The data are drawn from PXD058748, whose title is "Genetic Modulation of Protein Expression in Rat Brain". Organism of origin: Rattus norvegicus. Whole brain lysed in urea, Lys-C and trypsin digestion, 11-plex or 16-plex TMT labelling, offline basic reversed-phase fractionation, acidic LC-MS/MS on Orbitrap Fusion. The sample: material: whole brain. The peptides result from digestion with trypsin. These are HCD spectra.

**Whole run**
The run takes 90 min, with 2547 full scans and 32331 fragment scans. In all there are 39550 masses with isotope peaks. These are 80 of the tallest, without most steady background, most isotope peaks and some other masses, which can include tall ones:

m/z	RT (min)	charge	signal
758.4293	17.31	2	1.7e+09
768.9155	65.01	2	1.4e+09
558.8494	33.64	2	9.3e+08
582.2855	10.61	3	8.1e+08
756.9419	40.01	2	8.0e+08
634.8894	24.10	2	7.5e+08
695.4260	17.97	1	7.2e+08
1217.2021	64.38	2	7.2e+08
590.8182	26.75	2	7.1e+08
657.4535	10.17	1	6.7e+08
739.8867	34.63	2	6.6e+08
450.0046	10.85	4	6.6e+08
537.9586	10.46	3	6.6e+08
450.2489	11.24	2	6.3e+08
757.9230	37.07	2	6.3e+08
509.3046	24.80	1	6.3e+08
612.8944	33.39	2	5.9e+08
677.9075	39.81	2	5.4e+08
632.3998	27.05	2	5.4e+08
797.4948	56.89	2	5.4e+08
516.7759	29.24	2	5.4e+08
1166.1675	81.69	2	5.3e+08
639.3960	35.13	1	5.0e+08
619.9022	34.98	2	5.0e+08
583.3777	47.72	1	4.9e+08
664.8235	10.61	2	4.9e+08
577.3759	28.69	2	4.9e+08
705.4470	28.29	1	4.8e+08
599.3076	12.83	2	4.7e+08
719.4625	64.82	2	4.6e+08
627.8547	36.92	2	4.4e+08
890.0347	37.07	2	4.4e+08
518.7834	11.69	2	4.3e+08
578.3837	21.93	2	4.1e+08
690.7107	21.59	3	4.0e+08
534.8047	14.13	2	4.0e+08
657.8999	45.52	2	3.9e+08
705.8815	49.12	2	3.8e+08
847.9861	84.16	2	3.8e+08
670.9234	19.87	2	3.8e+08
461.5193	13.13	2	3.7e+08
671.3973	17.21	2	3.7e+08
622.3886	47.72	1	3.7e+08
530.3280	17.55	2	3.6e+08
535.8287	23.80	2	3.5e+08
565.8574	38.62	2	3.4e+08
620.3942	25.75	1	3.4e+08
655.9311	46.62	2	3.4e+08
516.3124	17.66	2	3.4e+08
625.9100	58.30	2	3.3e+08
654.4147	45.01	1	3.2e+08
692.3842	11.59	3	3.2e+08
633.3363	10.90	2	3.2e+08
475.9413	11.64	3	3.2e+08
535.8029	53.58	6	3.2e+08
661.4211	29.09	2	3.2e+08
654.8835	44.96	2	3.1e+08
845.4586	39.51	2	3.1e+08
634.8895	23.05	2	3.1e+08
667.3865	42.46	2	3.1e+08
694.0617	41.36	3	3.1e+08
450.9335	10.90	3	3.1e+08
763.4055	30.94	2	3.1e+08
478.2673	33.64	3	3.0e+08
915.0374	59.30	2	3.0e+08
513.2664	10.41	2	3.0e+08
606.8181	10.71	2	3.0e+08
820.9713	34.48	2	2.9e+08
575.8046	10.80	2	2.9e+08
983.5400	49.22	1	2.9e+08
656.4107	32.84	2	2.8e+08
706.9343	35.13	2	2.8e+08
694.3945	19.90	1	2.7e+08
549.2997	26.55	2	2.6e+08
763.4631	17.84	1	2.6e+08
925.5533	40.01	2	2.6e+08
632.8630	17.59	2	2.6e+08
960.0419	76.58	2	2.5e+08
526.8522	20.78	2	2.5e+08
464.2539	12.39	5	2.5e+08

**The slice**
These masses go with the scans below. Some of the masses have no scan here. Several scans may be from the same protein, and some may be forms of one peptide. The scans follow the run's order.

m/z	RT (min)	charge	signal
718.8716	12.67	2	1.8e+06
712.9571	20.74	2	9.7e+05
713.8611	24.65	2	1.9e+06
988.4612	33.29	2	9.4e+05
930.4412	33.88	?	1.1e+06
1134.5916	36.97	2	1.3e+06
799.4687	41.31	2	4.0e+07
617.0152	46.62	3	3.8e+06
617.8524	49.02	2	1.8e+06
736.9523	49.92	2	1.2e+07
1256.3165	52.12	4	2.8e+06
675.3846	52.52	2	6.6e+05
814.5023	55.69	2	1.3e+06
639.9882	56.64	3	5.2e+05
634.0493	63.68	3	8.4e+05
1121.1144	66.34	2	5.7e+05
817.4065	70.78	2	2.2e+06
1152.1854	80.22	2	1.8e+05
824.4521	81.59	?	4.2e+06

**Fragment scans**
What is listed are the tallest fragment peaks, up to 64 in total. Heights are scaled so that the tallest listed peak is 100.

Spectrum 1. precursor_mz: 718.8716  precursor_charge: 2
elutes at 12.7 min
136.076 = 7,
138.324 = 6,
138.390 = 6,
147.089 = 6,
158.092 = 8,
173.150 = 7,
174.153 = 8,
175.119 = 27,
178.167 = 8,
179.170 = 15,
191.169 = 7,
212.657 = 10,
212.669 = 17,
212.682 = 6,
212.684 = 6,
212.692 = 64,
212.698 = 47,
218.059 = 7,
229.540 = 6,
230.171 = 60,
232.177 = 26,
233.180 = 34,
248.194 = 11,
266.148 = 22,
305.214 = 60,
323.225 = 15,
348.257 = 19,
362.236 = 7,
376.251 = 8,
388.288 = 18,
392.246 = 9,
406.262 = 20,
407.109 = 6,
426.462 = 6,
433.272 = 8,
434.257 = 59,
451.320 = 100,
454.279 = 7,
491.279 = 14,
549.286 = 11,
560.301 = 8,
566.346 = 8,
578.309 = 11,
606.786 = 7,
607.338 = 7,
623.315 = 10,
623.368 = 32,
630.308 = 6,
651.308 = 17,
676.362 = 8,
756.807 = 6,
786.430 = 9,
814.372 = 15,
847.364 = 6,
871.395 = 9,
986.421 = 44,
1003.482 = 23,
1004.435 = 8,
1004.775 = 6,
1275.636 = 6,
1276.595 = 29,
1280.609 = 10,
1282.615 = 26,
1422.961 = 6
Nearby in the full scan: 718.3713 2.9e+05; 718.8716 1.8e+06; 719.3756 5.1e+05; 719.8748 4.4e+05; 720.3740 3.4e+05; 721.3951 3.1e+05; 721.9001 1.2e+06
Assignment: (+304.21)-EGC(+57.02)YGDK(+304.21) (confidence 99%)
Source protein: Aggrecan core protein (Acan, P07897)
Ions assigned:
136.076 → immonium Y
305.214 → whole tag
406.262 → a1
434.257 → b1
451.320 → y1
491.279 → b2
566.346 → y2
623.315 → a3
623.368 → y3
651.308 → b3
786.430 → y4
814.372 → b4
871.395 → b5
986.421 → b6
1003.482 → y6

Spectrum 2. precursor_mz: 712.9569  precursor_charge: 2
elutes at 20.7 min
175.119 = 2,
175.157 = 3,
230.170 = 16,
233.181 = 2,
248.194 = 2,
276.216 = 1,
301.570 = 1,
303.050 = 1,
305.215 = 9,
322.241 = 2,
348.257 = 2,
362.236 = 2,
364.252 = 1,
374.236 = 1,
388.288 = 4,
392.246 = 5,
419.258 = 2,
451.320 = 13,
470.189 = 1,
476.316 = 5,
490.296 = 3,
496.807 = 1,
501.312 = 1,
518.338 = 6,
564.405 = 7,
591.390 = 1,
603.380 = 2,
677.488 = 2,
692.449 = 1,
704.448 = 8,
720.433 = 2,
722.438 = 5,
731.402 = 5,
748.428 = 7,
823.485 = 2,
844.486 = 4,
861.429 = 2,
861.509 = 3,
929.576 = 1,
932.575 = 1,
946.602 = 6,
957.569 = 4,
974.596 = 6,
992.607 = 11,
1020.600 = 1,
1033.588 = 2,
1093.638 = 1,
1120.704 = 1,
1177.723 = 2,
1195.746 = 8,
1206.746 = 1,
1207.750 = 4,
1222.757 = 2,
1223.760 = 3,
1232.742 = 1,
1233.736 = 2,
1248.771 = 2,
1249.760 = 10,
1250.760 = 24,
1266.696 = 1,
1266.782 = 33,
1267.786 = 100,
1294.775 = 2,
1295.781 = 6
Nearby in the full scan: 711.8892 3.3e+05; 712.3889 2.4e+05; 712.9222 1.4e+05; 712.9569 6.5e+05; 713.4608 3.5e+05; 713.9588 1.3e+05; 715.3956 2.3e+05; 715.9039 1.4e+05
Assignment: (+304.21)-GRTEILK(+304.21) (confidence 65%); alternatively (+304.21)-GRTELLK(+304.21) (confidence 35%)
Source protein: ATP-dependent zinc metalloprotease YME1L1 (Yme1l1, Q925S8) (or a close relative)
Ions assigned (first sequence):
305.215 → whole tag
362.236 → b1
451.320 → y1
501.312 → b2-NH3
518.338 → b2
564.405 → y2
591.390 → a3
677.488 → y3
704.448 → precursor-NH3(2+)
720.433 → a4
731.402 → b4-NH3
748.428 → b4
844.486 → b5-NH3
861.509 → b5
946.602 → a6
957.569 → b6-NH3
974.596 → b6

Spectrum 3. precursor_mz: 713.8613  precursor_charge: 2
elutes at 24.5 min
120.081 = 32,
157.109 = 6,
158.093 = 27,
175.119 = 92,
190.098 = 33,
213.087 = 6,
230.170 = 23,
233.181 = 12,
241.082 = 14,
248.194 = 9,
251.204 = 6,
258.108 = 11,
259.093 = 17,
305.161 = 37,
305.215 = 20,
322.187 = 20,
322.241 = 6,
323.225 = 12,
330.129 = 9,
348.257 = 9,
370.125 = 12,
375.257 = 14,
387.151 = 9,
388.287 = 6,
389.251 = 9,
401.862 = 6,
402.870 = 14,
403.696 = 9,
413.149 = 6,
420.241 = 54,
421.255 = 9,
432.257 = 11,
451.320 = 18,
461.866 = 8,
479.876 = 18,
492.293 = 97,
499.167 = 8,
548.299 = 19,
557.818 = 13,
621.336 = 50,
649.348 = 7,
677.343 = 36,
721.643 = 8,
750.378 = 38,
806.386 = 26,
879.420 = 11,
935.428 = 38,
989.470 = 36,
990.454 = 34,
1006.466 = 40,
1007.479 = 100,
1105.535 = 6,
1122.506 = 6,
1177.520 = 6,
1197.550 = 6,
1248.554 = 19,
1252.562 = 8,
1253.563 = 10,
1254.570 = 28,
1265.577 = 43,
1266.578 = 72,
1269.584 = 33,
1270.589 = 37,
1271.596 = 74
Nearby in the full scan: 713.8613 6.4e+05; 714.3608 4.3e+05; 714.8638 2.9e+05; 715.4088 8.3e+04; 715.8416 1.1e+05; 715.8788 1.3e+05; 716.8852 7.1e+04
Assignment: (+304.21)-DQEEEAVFR (confidence 99%)
Source protein: Cytosolic endo-beta-N-acetylglucosaminidase (Engase, A6HL61)
Ions assigned:
120.081 → immonium F
157.109 → y1-H2O
158.093 → y1-NH3
175.119 → y1
241.082 → internal EE-H2O
258.108 → internal QE
259.093 → internal EE
305.161 → y2-NH3
305.215 → whole tag
322.187 → y2
330.129 → internal EEA
387.151 → internal QEE
420.241 → b1
421.255 → y3
492.293 → y4
548.299 → b2
621.336 → y5
649.348 → a3
677.343 → b3
750.378 → y6
806.386 → b4
879.420 → y7
935.428 → b5
989.470 → y8-H2O
990.454 → y8-NH3
1006.466 → b6
1007.479 → y8
1105.535 → b7

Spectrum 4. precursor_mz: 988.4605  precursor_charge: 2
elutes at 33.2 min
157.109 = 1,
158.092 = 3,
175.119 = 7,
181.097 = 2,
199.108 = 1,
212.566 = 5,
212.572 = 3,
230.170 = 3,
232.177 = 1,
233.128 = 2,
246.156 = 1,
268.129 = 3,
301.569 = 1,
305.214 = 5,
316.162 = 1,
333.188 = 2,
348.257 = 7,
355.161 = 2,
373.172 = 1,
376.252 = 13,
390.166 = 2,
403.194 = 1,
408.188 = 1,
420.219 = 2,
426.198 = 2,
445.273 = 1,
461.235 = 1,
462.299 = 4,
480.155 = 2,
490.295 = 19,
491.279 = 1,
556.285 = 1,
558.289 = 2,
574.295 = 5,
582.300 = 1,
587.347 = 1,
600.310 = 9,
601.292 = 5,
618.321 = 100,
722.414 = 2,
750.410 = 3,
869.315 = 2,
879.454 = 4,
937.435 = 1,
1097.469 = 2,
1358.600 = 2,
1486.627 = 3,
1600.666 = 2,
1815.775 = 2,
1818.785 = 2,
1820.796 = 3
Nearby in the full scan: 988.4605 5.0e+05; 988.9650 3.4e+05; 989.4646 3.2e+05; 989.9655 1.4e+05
Assignment: (+304.21)-ANPYEC(+57.02)GFDPTSSAR (confidence 99%)
Source protein: NADH-ubiquinone oxidoreductase chain 3 (Mt-nd3, P05506)
Ions assigned:
157.109 → y1-H2O
158.092 → y1-NH3
175.119 → y1
181.097 → internal PT-H2O
199.108 → internal PT
246.156 → y2
305.214 → whole tag
316.162 → y3-NH3
333.188 → y3
348.257 → a1
373.172 → internal PTSS
376.252 → b1
390.166 → internal PYE
403.194 → y4-NH3
420.219 → y4
462.299 → a2
480.155 → internal C(+57.02)GFD
490.295 → b2
587.347 → b3
600.310 → y6-H2O
601.292 → y6-NH3
618.321 → y6
722.414 → a4
750.410 → b4
879.454 → b5
937.435 → y9
1097.469 → y10
1358.600 → b9
1486.627 → y13
1600.666 → y14

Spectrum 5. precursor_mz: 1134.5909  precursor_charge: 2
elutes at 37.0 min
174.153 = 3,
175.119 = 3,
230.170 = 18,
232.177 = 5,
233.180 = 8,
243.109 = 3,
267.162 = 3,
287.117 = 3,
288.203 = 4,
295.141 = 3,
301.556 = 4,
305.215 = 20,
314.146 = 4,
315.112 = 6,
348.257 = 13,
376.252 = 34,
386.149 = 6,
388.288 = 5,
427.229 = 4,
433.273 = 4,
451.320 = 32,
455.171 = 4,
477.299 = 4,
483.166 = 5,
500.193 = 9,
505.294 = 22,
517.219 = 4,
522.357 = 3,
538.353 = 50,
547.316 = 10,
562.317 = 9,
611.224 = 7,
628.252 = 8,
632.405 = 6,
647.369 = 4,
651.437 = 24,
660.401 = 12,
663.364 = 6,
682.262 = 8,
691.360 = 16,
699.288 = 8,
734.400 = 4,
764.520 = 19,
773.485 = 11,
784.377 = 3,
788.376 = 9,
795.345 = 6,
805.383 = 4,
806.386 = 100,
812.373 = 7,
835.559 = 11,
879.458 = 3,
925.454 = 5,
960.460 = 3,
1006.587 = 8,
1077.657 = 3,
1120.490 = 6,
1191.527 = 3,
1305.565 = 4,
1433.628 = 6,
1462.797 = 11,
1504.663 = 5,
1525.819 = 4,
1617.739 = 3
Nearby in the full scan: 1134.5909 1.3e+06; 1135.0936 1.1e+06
Assignment: (+304.21)-AEGEDPGC(+57.02)ANQALISK(+304.21) (confidence 99%)
Source protein: Rho GTPase activating protein 23 (Arhgap23, F1M2D4)
Ions assigned:
243.109 → internal NQ
305.215 → whole tag
314.146 → internal ANQ
315.112 → internal PGC(+57.02)
348.257 → a1
376.252 → b1
386.149 → internal PGC(+57.02)A
427.229 → internal NQAL
451.320 → y1
477.299 → a2
500.193 → internal PGC(+57.02)AN
505.294 → b2
538.353 → y2
562.317 → b3
628.252 → internal PGC(+57.02)ANQ
651.437 → y3
663.364 → a4
691.360 → b4
764.520 → y4
788.376 → b5-H2O
806.386 → b5
835.559 → y5
960.460 → b7
1077.657 → y7
1120.490 → b8
1191.527 → b9
1305.565 → b10
1433.628 → b11
1462.797 → y11
1504.663 → b12
1617.739 → b13

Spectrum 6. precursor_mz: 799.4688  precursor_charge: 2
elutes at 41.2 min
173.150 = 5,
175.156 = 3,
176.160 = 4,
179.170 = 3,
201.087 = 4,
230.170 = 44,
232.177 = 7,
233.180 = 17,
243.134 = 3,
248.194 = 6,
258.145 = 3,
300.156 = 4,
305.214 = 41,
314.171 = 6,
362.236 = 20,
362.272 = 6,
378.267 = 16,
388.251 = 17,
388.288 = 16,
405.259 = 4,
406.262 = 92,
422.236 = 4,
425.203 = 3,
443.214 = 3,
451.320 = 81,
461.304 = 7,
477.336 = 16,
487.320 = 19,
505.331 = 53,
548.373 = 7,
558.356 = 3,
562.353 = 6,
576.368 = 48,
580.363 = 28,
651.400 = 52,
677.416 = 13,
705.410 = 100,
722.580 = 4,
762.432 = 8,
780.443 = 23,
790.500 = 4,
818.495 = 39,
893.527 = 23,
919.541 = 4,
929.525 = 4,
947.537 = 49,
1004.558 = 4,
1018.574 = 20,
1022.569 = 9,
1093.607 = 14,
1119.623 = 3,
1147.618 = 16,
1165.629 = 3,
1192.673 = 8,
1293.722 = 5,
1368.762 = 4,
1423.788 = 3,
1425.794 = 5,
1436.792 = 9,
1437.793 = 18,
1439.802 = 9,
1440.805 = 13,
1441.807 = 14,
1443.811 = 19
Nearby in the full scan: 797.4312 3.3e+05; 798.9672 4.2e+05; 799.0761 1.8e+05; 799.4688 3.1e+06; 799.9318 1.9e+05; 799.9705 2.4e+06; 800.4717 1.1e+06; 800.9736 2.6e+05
Assignment: (+304.21)-TVAELEAEK(+304.21) (confidence 99%)
Source protein: proton-translocating NAD(P)(+) transhydrogenase (Nnt, A0A8I6A0P0)
Ions assigned:
201.087 → internal AE
243.134 → internal EL
300.156 → internal VAE
305.214 → whole tag
314.171 → internal AEL
378.267 → a1
406.262 → b1
443.214 → internal AELE
451.320 → y1
477.336 → a2
487.320 → b2-H2O
505.331 → b2
548.373 → a3
558.356 → b3-H2O
562.353 → y2-H2O
576.368 → b3
580.363 → y2
651.400 → y3
677.416 → a4
705.410 → b4
762.432 → y4-H2O
780.443 → y4
790.500 → a5
818.495 → b5
893.527 → y5
919.541 → a6
929.525 → b6-H2O
947.537 → b6
1004.558 → y6-H2O
1018.574 → b7
1022.569 → y6
1093.607 → y7
1119.623 → a8
1147.618 → b8
1192.673 → y8

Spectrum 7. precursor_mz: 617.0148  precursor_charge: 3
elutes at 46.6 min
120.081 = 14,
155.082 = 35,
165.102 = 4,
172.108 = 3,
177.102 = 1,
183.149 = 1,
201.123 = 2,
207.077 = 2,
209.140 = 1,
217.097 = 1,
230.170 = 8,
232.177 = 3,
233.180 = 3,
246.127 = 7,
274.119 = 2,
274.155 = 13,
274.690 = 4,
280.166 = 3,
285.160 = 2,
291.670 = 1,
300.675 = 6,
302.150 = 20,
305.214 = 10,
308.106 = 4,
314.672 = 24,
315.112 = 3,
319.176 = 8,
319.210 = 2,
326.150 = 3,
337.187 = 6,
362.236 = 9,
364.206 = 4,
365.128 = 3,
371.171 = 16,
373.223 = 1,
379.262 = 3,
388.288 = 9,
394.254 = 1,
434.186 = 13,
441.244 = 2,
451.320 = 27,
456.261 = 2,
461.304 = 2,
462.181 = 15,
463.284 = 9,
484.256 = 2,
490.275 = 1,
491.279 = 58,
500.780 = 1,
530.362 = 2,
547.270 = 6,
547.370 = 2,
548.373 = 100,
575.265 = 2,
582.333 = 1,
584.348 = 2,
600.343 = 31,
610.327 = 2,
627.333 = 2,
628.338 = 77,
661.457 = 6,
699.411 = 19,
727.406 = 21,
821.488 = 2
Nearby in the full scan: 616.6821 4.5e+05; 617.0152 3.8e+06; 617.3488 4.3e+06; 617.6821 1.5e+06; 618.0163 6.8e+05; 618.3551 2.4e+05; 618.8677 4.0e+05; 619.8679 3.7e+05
Assignment: (+304.21)-GEHVPGFC(+57.02)LPK(+304.21) (confidence 99%)
Source protein: Stalled ribosome sensor GCN1 (Gcn1, F1LRI5)
Ions assigned:
120.081 → immonium F
155.082 → internal PG
274.690 → y2(2+)
302.150 → internal PGF
305.214 → whole tag
308.106 → internal FC(+57.02)
314.672 → b3(2+)
362.236 → b1
364.206 → b4(2+)
365.128 → internal GFC(+57.02)
441.244 → b6(2+)
451.320 → y1
462.181 → internal PGFC(+57.02)
463.284 → a2
491.279 → b2
530.362 → y2-H2O
548.373 → y2
575.265 → internal PGFC(+57.02)L
600.343 → a3
610.327 → b3-H2O
628.338 → b3
661.457 → y3
699.411 → a4
727.406 → b4
821.488 → y4

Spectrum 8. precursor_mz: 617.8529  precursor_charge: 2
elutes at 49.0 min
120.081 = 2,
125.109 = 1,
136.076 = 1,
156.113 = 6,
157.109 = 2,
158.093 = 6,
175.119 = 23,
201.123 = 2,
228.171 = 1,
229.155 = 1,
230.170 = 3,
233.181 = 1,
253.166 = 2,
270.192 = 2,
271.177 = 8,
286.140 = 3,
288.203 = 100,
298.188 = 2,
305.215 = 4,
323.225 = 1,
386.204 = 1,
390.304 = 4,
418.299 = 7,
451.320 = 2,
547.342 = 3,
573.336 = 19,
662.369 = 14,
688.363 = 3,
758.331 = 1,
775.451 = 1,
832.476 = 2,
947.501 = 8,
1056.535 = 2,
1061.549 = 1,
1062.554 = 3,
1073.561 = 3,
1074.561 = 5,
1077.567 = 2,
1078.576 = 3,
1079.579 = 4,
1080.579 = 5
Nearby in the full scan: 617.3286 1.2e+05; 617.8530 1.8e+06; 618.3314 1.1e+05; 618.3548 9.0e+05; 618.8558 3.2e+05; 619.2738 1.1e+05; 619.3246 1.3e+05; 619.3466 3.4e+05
Assignment: (+304.21)-LEDLGDLR (confidence 99%)
Source protein: Hook microtubule-tethering protein 3 (Hook3, A0A8I6AQA0)
Ions assigned:
157.109 → y1-H2O
158.093 → y1-NH3
175.119 → y1
270.192 → y2-H2O
271.177 → y2-NH3
286.140 → internal DLG
288.203 → y2
305.215 → whole tag
386.204 → y3-NH3
390.304 → a1
418.299 → b1
547.342 → b2
573.336 → y5
662.369 → b3
688.363 → y6
775.451 → b4
832.476 → b5
947.501 → b6

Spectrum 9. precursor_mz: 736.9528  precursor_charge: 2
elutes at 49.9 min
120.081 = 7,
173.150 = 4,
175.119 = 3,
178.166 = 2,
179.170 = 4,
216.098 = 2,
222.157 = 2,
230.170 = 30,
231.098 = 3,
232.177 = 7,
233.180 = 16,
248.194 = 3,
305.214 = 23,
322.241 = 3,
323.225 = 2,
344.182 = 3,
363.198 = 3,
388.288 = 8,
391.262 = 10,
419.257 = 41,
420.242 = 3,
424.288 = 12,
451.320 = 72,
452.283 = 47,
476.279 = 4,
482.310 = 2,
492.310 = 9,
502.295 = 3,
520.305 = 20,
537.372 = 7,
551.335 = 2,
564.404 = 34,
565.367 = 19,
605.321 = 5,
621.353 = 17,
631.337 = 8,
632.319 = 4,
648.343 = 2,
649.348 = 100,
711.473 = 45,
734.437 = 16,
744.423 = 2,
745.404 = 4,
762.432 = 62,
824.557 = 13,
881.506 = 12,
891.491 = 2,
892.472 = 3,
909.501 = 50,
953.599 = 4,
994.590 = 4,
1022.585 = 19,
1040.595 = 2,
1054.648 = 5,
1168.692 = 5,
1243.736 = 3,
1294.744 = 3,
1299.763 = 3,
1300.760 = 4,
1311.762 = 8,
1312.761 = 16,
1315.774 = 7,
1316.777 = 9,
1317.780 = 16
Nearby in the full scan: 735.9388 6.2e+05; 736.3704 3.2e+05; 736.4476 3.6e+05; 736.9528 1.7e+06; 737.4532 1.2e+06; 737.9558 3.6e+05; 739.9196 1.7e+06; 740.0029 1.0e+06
Assignment: (+304.21)-NTEIFLK(+304.21) (confidence 99%)
Source protein: Dystonin (Dst, A0A8I5ZQD4)
Ions assigned:
120.081 → immonium F
231.098 → internal TE
305.214 → whole tag
344.182 → internal TEI
391.262 → a1
419.257 → b1
451.320 → y1
492.310 → a2
502.295 → b2-H2O
520.305 → b2
564.404 → y2
621.353 → a3
631.337 → b3-H2O
632.319 → b3-NH3
649.348 → b3
711.473 → y3
734.437 → a4
744.423 → b4-H2O
745.404 → b4-NH3
762.432 → b4
824.557 → y4
881.506 → a5
891.491 → b5-H2O
892.472 → b5-NH3
909.501 → b5
953.599 → y5
994.590 → a6
1022.585 → b6
1054.648 → y6

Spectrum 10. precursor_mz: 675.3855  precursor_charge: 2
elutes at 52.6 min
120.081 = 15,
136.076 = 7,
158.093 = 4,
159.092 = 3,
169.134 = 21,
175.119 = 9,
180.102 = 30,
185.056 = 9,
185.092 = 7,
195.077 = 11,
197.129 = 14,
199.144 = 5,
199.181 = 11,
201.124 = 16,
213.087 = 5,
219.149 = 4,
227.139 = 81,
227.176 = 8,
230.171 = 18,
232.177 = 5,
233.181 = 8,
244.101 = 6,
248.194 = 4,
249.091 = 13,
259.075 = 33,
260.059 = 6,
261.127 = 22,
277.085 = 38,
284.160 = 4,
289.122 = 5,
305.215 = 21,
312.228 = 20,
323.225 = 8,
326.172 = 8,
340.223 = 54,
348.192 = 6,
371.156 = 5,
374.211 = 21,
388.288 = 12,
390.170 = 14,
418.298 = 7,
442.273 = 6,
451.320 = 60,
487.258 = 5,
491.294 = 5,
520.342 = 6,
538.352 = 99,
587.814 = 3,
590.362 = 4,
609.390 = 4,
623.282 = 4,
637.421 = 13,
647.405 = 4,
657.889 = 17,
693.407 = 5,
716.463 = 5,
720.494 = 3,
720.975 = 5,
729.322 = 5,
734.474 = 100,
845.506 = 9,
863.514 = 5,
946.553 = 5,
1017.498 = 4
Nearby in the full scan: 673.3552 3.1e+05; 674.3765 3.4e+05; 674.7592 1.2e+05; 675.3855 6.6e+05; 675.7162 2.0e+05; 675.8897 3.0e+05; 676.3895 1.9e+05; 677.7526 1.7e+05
Assignment: (+42.01)-ALIM(+15.99)EPVSK(+304.21) (confidence 99%)
Source protein: Connector enhancer of kinase suppressor of ras 2 (Cnksr2, Q9Z1T4)
Ions assigned:
169.134 → internal PV-CO
197.129 → internal PV
199.144 → a2
199.181 → internal LI-CO
227.139 → b2
227.176 → internal LI
249.091 → internal M(+15.99)E-CO
259.075 → internal M(+15.99)E-H2O
261.127 → internal IM(+15.99)
277.085 → internal M(+15.99)E
284.160 → internal PVS
305.215 → whole tag
312.228 → a3
326.172 → internal EPV
340.223 → b3
374.211 → internal LIM(+15.99)
390.170 → internal IM(+15.99)E
451.320 → y1
487.258 → b4
520.342 → y2-H2O
538.352 → y2
637.421 → y3
716.463 → y4-H2O
734.474 → y4
845.506 → y5-H2O
863.514 → y5
946.553 → y6-CH4SO

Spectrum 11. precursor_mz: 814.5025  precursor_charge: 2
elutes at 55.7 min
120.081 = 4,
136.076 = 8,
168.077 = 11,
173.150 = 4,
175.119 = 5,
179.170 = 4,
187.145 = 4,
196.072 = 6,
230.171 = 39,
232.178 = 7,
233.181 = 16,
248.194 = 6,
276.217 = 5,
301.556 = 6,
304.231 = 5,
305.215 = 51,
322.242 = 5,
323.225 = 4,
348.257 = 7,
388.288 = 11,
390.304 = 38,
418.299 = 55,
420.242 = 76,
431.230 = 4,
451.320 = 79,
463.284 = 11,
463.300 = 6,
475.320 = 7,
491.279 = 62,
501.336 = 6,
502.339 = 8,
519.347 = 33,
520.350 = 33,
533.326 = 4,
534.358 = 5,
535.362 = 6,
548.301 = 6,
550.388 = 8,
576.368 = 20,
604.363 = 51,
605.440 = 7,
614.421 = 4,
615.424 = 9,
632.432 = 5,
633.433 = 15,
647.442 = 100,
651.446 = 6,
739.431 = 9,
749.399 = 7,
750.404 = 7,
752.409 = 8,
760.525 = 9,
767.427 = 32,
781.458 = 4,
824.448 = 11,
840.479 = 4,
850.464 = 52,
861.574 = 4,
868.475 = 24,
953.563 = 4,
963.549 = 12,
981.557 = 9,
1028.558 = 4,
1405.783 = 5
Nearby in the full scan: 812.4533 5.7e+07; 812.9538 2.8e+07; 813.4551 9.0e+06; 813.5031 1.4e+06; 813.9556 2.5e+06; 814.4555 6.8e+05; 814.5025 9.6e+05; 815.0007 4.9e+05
Assignment: (+304.21)-DAIYTIPVK(+304.21) (confidence 99%)
Source protein: Ras GTPase-activating protein 2 (Rasa2, Q63713)
Ions assigned:
136.076 → immonium Y
305.215 → whole tag
420.242 → b1
451.320 → y1
463.284 → a2
491.279 → b2
550.388 → y2
576.368 → a3
604.363 → b3
647.442 → y3
739.431 → a4
760.525 → y4
767.427 → b4
840.479 → a5
850.464 → b5-H2O
861.574 → y5
868.475 → b5
953.563 → a6
963.549 → b6-H2O
981.557 → b6

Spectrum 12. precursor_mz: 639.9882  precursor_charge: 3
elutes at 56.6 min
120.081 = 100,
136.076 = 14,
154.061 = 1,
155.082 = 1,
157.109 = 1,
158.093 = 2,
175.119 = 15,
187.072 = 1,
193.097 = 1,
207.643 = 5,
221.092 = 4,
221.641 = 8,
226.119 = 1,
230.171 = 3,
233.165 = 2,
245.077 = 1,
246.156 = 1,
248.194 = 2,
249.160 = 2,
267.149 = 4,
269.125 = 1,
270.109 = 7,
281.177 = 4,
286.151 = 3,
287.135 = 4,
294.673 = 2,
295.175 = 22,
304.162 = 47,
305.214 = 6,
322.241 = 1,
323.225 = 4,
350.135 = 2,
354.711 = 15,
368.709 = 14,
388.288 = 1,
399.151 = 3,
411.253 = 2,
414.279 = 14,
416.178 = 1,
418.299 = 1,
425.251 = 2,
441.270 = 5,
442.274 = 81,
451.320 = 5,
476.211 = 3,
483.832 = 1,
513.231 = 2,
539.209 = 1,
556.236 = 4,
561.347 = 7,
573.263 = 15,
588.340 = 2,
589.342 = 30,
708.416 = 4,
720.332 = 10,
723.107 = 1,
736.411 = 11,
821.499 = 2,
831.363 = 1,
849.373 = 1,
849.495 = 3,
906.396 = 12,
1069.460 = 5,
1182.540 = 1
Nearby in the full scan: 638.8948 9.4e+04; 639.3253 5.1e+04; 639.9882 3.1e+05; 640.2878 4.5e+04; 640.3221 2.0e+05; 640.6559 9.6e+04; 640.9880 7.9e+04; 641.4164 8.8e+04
Assignment: (+304.21)-HFFLYGEFPGDER (confidence 99%)
Source protein: DNA repair protein XRCC1 (Xrcc1, Q9ESZ0)
Ions assigned:
120.081 → immonium F
136.076 → immonium Y
155.082 → internal PG
157.109 → y1-H2O
158.093 → y1-NH3
175.119 → y1
187.072 → internal GE
193.097 → internal YG-CO
221.092 → internal YG
221.641 → b1(2+)
245.077 → internal DE
270.109 → internal PGD
286.151 → y2-H2O
287.135 → y5(2+)
295.175 → b2(2+)
304.162 → y2
305.214 → whole tag
350.135 → internal YGE
368.709 → b3(2+)
399.151 → internal PGDE
414.279 → a1
425.251 → b4(2+)
442.274 → b1
476.211 → y4
556.236 → y5-NH3
561.347 → a2
573.263 → y5
589.342 → b2
708.416 → a3
720.332 → y6
736.411 → b3
821.499 → a4
831.363 → y7-H2O
849.373 → y7
849.495 → b4
906.396 → y8
1069.460 → y9
1182.540 → y10

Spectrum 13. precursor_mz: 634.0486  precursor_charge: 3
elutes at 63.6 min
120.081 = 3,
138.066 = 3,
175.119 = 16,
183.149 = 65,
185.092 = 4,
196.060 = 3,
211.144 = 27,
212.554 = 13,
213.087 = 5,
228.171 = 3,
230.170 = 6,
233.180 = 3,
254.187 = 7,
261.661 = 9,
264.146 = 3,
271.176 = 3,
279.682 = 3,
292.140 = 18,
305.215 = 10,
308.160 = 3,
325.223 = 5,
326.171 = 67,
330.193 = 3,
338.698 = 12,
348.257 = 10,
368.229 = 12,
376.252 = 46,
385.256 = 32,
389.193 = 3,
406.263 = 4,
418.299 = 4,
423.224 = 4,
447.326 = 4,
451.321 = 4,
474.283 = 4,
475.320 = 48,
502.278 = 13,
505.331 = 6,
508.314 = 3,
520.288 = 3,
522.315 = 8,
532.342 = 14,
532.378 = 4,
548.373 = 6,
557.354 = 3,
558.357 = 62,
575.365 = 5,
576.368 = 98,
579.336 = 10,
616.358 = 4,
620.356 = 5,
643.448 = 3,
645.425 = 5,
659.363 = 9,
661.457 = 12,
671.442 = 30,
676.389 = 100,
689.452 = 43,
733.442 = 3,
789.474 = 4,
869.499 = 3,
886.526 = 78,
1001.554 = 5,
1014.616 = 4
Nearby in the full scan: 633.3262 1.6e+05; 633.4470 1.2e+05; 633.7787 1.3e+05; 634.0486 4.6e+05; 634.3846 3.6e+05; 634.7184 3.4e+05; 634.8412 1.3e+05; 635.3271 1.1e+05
Assignment: (+304.21)-AVTIPLDPLPGHPLR (confidence 99%)
Source protein: Zinc finger CCCH-type containing 4 (Zc3h4, A0A8I6G746)
Ions assigned:
175.119 → y1
183.149 → internal IP-CO
185.092 → internal DP-CO
211.144 → internal IP
213.087 → internal DP
261.661 → y4(2+)
271.176 → y2-NH3
292.140 → internal PGH
305.215 → whole tag
326.171 → internal PLD
338.698 → y6(2+)
348.257 → a1
368.229 → y3-NH3
376.252 → b1
385.256 → y3
389.193 → internal PGHP
423.224 → internal PLDP
447.326 → a2
475.320 → b2
502.278 → internal PLPGH
522.315 → y4
548.373 → a3
558.357 → b3-H2O
576.368 → b3
579.336 → y5
659.363 → y6-NH3
661.457 → a4
671.442 → b4-H2O
676.389 → y6
689.452 → b4
789.474 → y7
869.499 → y8-NH3
886.526 → y8
1001.554 → y9
1014.616 → b7

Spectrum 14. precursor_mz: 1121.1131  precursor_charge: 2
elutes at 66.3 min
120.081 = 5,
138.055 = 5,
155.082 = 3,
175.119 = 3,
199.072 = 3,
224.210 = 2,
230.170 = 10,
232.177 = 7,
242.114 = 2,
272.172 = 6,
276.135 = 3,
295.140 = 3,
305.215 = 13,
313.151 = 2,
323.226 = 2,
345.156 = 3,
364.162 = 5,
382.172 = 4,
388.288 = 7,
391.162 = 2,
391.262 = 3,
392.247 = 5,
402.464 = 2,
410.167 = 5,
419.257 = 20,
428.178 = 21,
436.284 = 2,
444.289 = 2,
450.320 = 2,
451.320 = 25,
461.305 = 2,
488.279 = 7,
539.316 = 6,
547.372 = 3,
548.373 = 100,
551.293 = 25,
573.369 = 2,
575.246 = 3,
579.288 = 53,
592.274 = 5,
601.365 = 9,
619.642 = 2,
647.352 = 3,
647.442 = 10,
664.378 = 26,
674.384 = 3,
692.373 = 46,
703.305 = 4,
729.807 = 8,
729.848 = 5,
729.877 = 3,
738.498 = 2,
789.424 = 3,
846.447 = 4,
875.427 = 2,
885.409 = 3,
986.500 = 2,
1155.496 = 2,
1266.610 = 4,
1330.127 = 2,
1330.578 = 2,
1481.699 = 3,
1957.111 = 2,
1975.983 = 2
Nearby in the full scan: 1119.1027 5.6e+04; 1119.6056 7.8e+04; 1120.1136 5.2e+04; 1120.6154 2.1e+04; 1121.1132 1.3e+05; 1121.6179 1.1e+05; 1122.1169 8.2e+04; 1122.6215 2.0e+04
Assignment: (+304.21)-NC(+57.02)IPGSADFQSLVPK(+304.21) (confidence 99%)
Source protein: Kalirin (Kalrn, P97924)
Ions assigned:
120.081 → immonium F
155.082 → internal PG
242.114 → internal PGS
276.135 → internal FQ
305.215 → whole tag
313.151 → internal PGSA
391.162 → internal DFQ
391.262 → a1
419.257 → b1
428.178 → internal PGSAD
451.320 → y1
548.373 → y2
551.293 → a2
575.246 → internal PGSADF
579.288 → b2
647.442 → y3
664.378 → a3
692.373 → b3
789.424 → b4
846.447 → b5
986.500 → b7-H2O
1266.610 → b9
1481.699 → b11

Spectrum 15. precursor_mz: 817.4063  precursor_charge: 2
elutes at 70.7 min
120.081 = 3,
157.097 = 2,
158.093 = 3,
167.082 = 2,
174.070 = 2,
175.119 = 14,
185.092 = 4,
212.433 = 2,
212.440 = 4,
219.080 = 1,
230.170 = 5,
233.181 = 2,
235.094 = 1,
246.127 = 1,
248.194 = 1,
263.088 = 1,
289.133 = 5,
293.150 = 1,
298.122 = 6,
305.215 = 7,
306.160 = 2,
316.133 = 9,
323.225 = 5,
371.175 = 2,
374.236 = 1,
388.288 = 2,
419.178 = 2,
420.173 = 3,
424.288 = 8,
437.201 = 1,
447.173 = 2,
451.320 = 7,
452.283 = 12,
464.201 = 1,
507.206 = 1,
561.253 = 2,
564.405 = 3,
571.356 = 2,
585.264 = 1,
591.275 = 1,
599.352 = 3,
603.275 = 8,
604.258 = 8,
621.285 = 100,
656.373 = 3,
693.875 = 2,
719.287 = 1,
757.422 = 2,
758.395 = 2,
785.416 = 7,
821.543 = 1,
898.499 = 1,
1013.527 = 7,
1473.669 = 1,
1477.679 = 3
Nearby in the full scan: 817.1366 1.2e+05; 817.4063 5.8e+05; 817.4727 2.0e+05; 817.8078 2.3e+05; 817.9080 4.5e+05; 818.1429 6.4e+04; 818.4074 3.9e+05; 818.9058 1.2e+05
Assignment: (+304.21)-FFGEIDPSMMR (confidence 99%)
Source protein: a variant or close relative of Voltage-dependent calcium channel subunit alpha-2/delta-1 (Cacna2d1, P54290)
Ions assigned:
120.081 → immonium F
157.097 → internal PS-CO
158.093 → y1-NH3
167.082 → internal PS-H2O
175.119 → y1
185.092 → internal PS
219.080 → internal SM
235.094 → internal MM-CO
263.088 → internal MM
289.133 → y2-NH3
298.122 → internal PSM-H2O
305.215 → whole tag
306.160 → y2
316.133 → internal PSM
420.173 → y3-NH3
424.288 → a1
437.201 → y3
447.173 → internal PSMM
452.283 → b1
507.206 → y4-NH3
571.356 → a2
599.352 → b2
603.275 → y5-H2O
604.258 → y5-NH3
621.285 → y5
656.373 → b3
719.287 → y6-NH3
757.422 → a4
785.416 → b4
898.499 → b5
1013.527 → b6

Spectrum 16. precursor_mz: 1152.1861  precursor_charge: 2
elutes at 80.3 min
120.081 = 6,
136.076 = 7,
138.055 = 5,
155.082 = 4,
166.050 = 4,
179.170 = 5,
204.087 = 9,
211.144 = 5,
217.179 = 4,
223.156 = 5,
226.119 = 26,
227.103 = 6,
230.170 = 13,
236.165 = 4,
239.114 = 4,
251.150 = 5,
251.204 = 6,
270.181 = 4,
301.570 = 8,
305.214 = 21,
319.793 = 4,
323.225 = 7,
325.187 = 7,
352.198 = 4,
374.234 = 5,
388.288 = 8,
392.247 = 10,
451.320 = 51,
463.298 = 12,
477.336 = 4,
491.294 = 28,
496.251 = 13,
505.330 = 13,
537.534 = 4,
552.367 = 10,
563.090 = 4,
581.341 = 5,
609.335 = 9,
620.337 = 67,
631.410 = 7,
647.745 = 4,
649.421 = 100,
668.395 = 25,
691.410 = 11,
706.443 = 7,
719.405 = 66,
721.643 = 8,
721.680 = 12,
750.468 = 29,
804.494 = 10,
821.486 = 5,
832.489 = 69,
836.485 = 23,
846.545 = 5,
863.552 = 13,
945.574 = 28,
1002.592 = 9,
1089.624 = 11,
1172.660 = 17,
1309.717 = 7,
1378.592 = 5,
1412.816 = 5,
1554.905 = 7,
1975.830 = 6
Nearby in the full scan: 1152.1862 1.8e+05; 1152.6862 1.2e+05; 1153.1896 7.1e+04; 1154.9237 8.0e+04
Assignment: (+304.21)-WEVLIGSTHILTPTK(+304.21) (confidence 99%)
Source protein: a variant or close relative of Syntaxin-binding protein 1 (Stxbp1, P61765)
Ions assigned:
223.156 → internal HI-CO
239.114 → internal TH
251.150 → internal HI
305.214 → whole tag
352.198 → internal THI
451.320 → y1
463.298 → a1
491.294 → b1
552.367 → y2
620.337 → b2
631.410 → y3-H2O
649.421 → y3
691.410 → a3
719.405 → b3
750.468 → y4
804.494 → a4
832.489 → b4
863.552 → y5
945.574 → b5
1002.592 → b6
1089.624 → b7
1172.660 → b8-H2O
1309.717 → b9-H2O

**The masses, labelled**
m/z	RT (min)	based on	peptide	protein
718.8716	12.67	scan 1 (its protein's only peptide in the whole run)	(+304.21)-EGC(+57.02)YGDK(+304.21)	Acan (rests on one peptide)
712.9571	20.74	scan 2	(+304.21)-GRTEILK(+304.21) (I or L uncertain)	Yme1l1 (or a close relative)
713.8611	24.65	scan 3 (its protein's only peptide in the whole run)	(+304.21)-DQEEEAVFR	Engase (rests on one peptide)
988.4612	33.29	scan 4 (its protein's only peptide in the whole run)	(+304.21)-ANPYEC(+57.02)GFDPTSSAR	Mt-nd3 (rests on one peptide)
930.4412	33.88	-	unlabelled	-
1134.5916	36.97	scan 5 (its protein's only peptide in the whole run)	(+304.21)-AEGEDPGC(+57.02)ANQALISK(+304.21)	Arhgap23 (rests on one peptide)
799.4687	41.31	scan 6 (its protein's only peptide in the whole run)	(+304.21)-TVAELEAEK(+304.21)	Nnt (rests on one peptide)
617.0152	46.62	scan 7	(+304.21)-GEHVPGFC(+57.02)LPK(+304.21)	Gcn1
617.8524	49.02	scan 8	(+304.21)-LEDLGDLR	Hook3
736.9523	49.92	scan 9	(+304.21)-NTEIFLK(+304.21)	Dst
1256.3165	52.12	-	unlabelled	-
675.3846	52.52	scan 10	(+42.01)-ALIM(+15.99)EPVSK(+304.21)	Cnksr2
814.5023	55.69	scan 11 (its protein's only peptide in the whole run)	(+304.21)-DAIYTIPVK(+304.21)	Rasa2 (rests on one peptide)
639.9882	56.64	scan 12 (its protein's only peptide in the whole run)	(+304.21)-HFFLYGEFPGDER	Xrcc1 (rests on one peptide)
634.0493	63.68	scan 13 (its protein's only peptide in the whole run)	(+304.21)-AVTIPLDPLPGHPLR	Zc3h4 (rests on one peptide)
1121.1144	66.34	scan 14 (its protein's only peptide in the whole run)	(+304.21)-NC(+57.02)IPGSADFQSLVPK(+304.21)	Kalrn (rests on one peptide)
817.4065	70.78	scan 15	(+304.21)-FFGEIDPSMMR	a variant or close relative of Cacna2d1
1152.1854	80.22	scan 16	(+304.21)-WEVLIGSTHILTPTK(+304.21)	a variant or close relative of Stxbp1
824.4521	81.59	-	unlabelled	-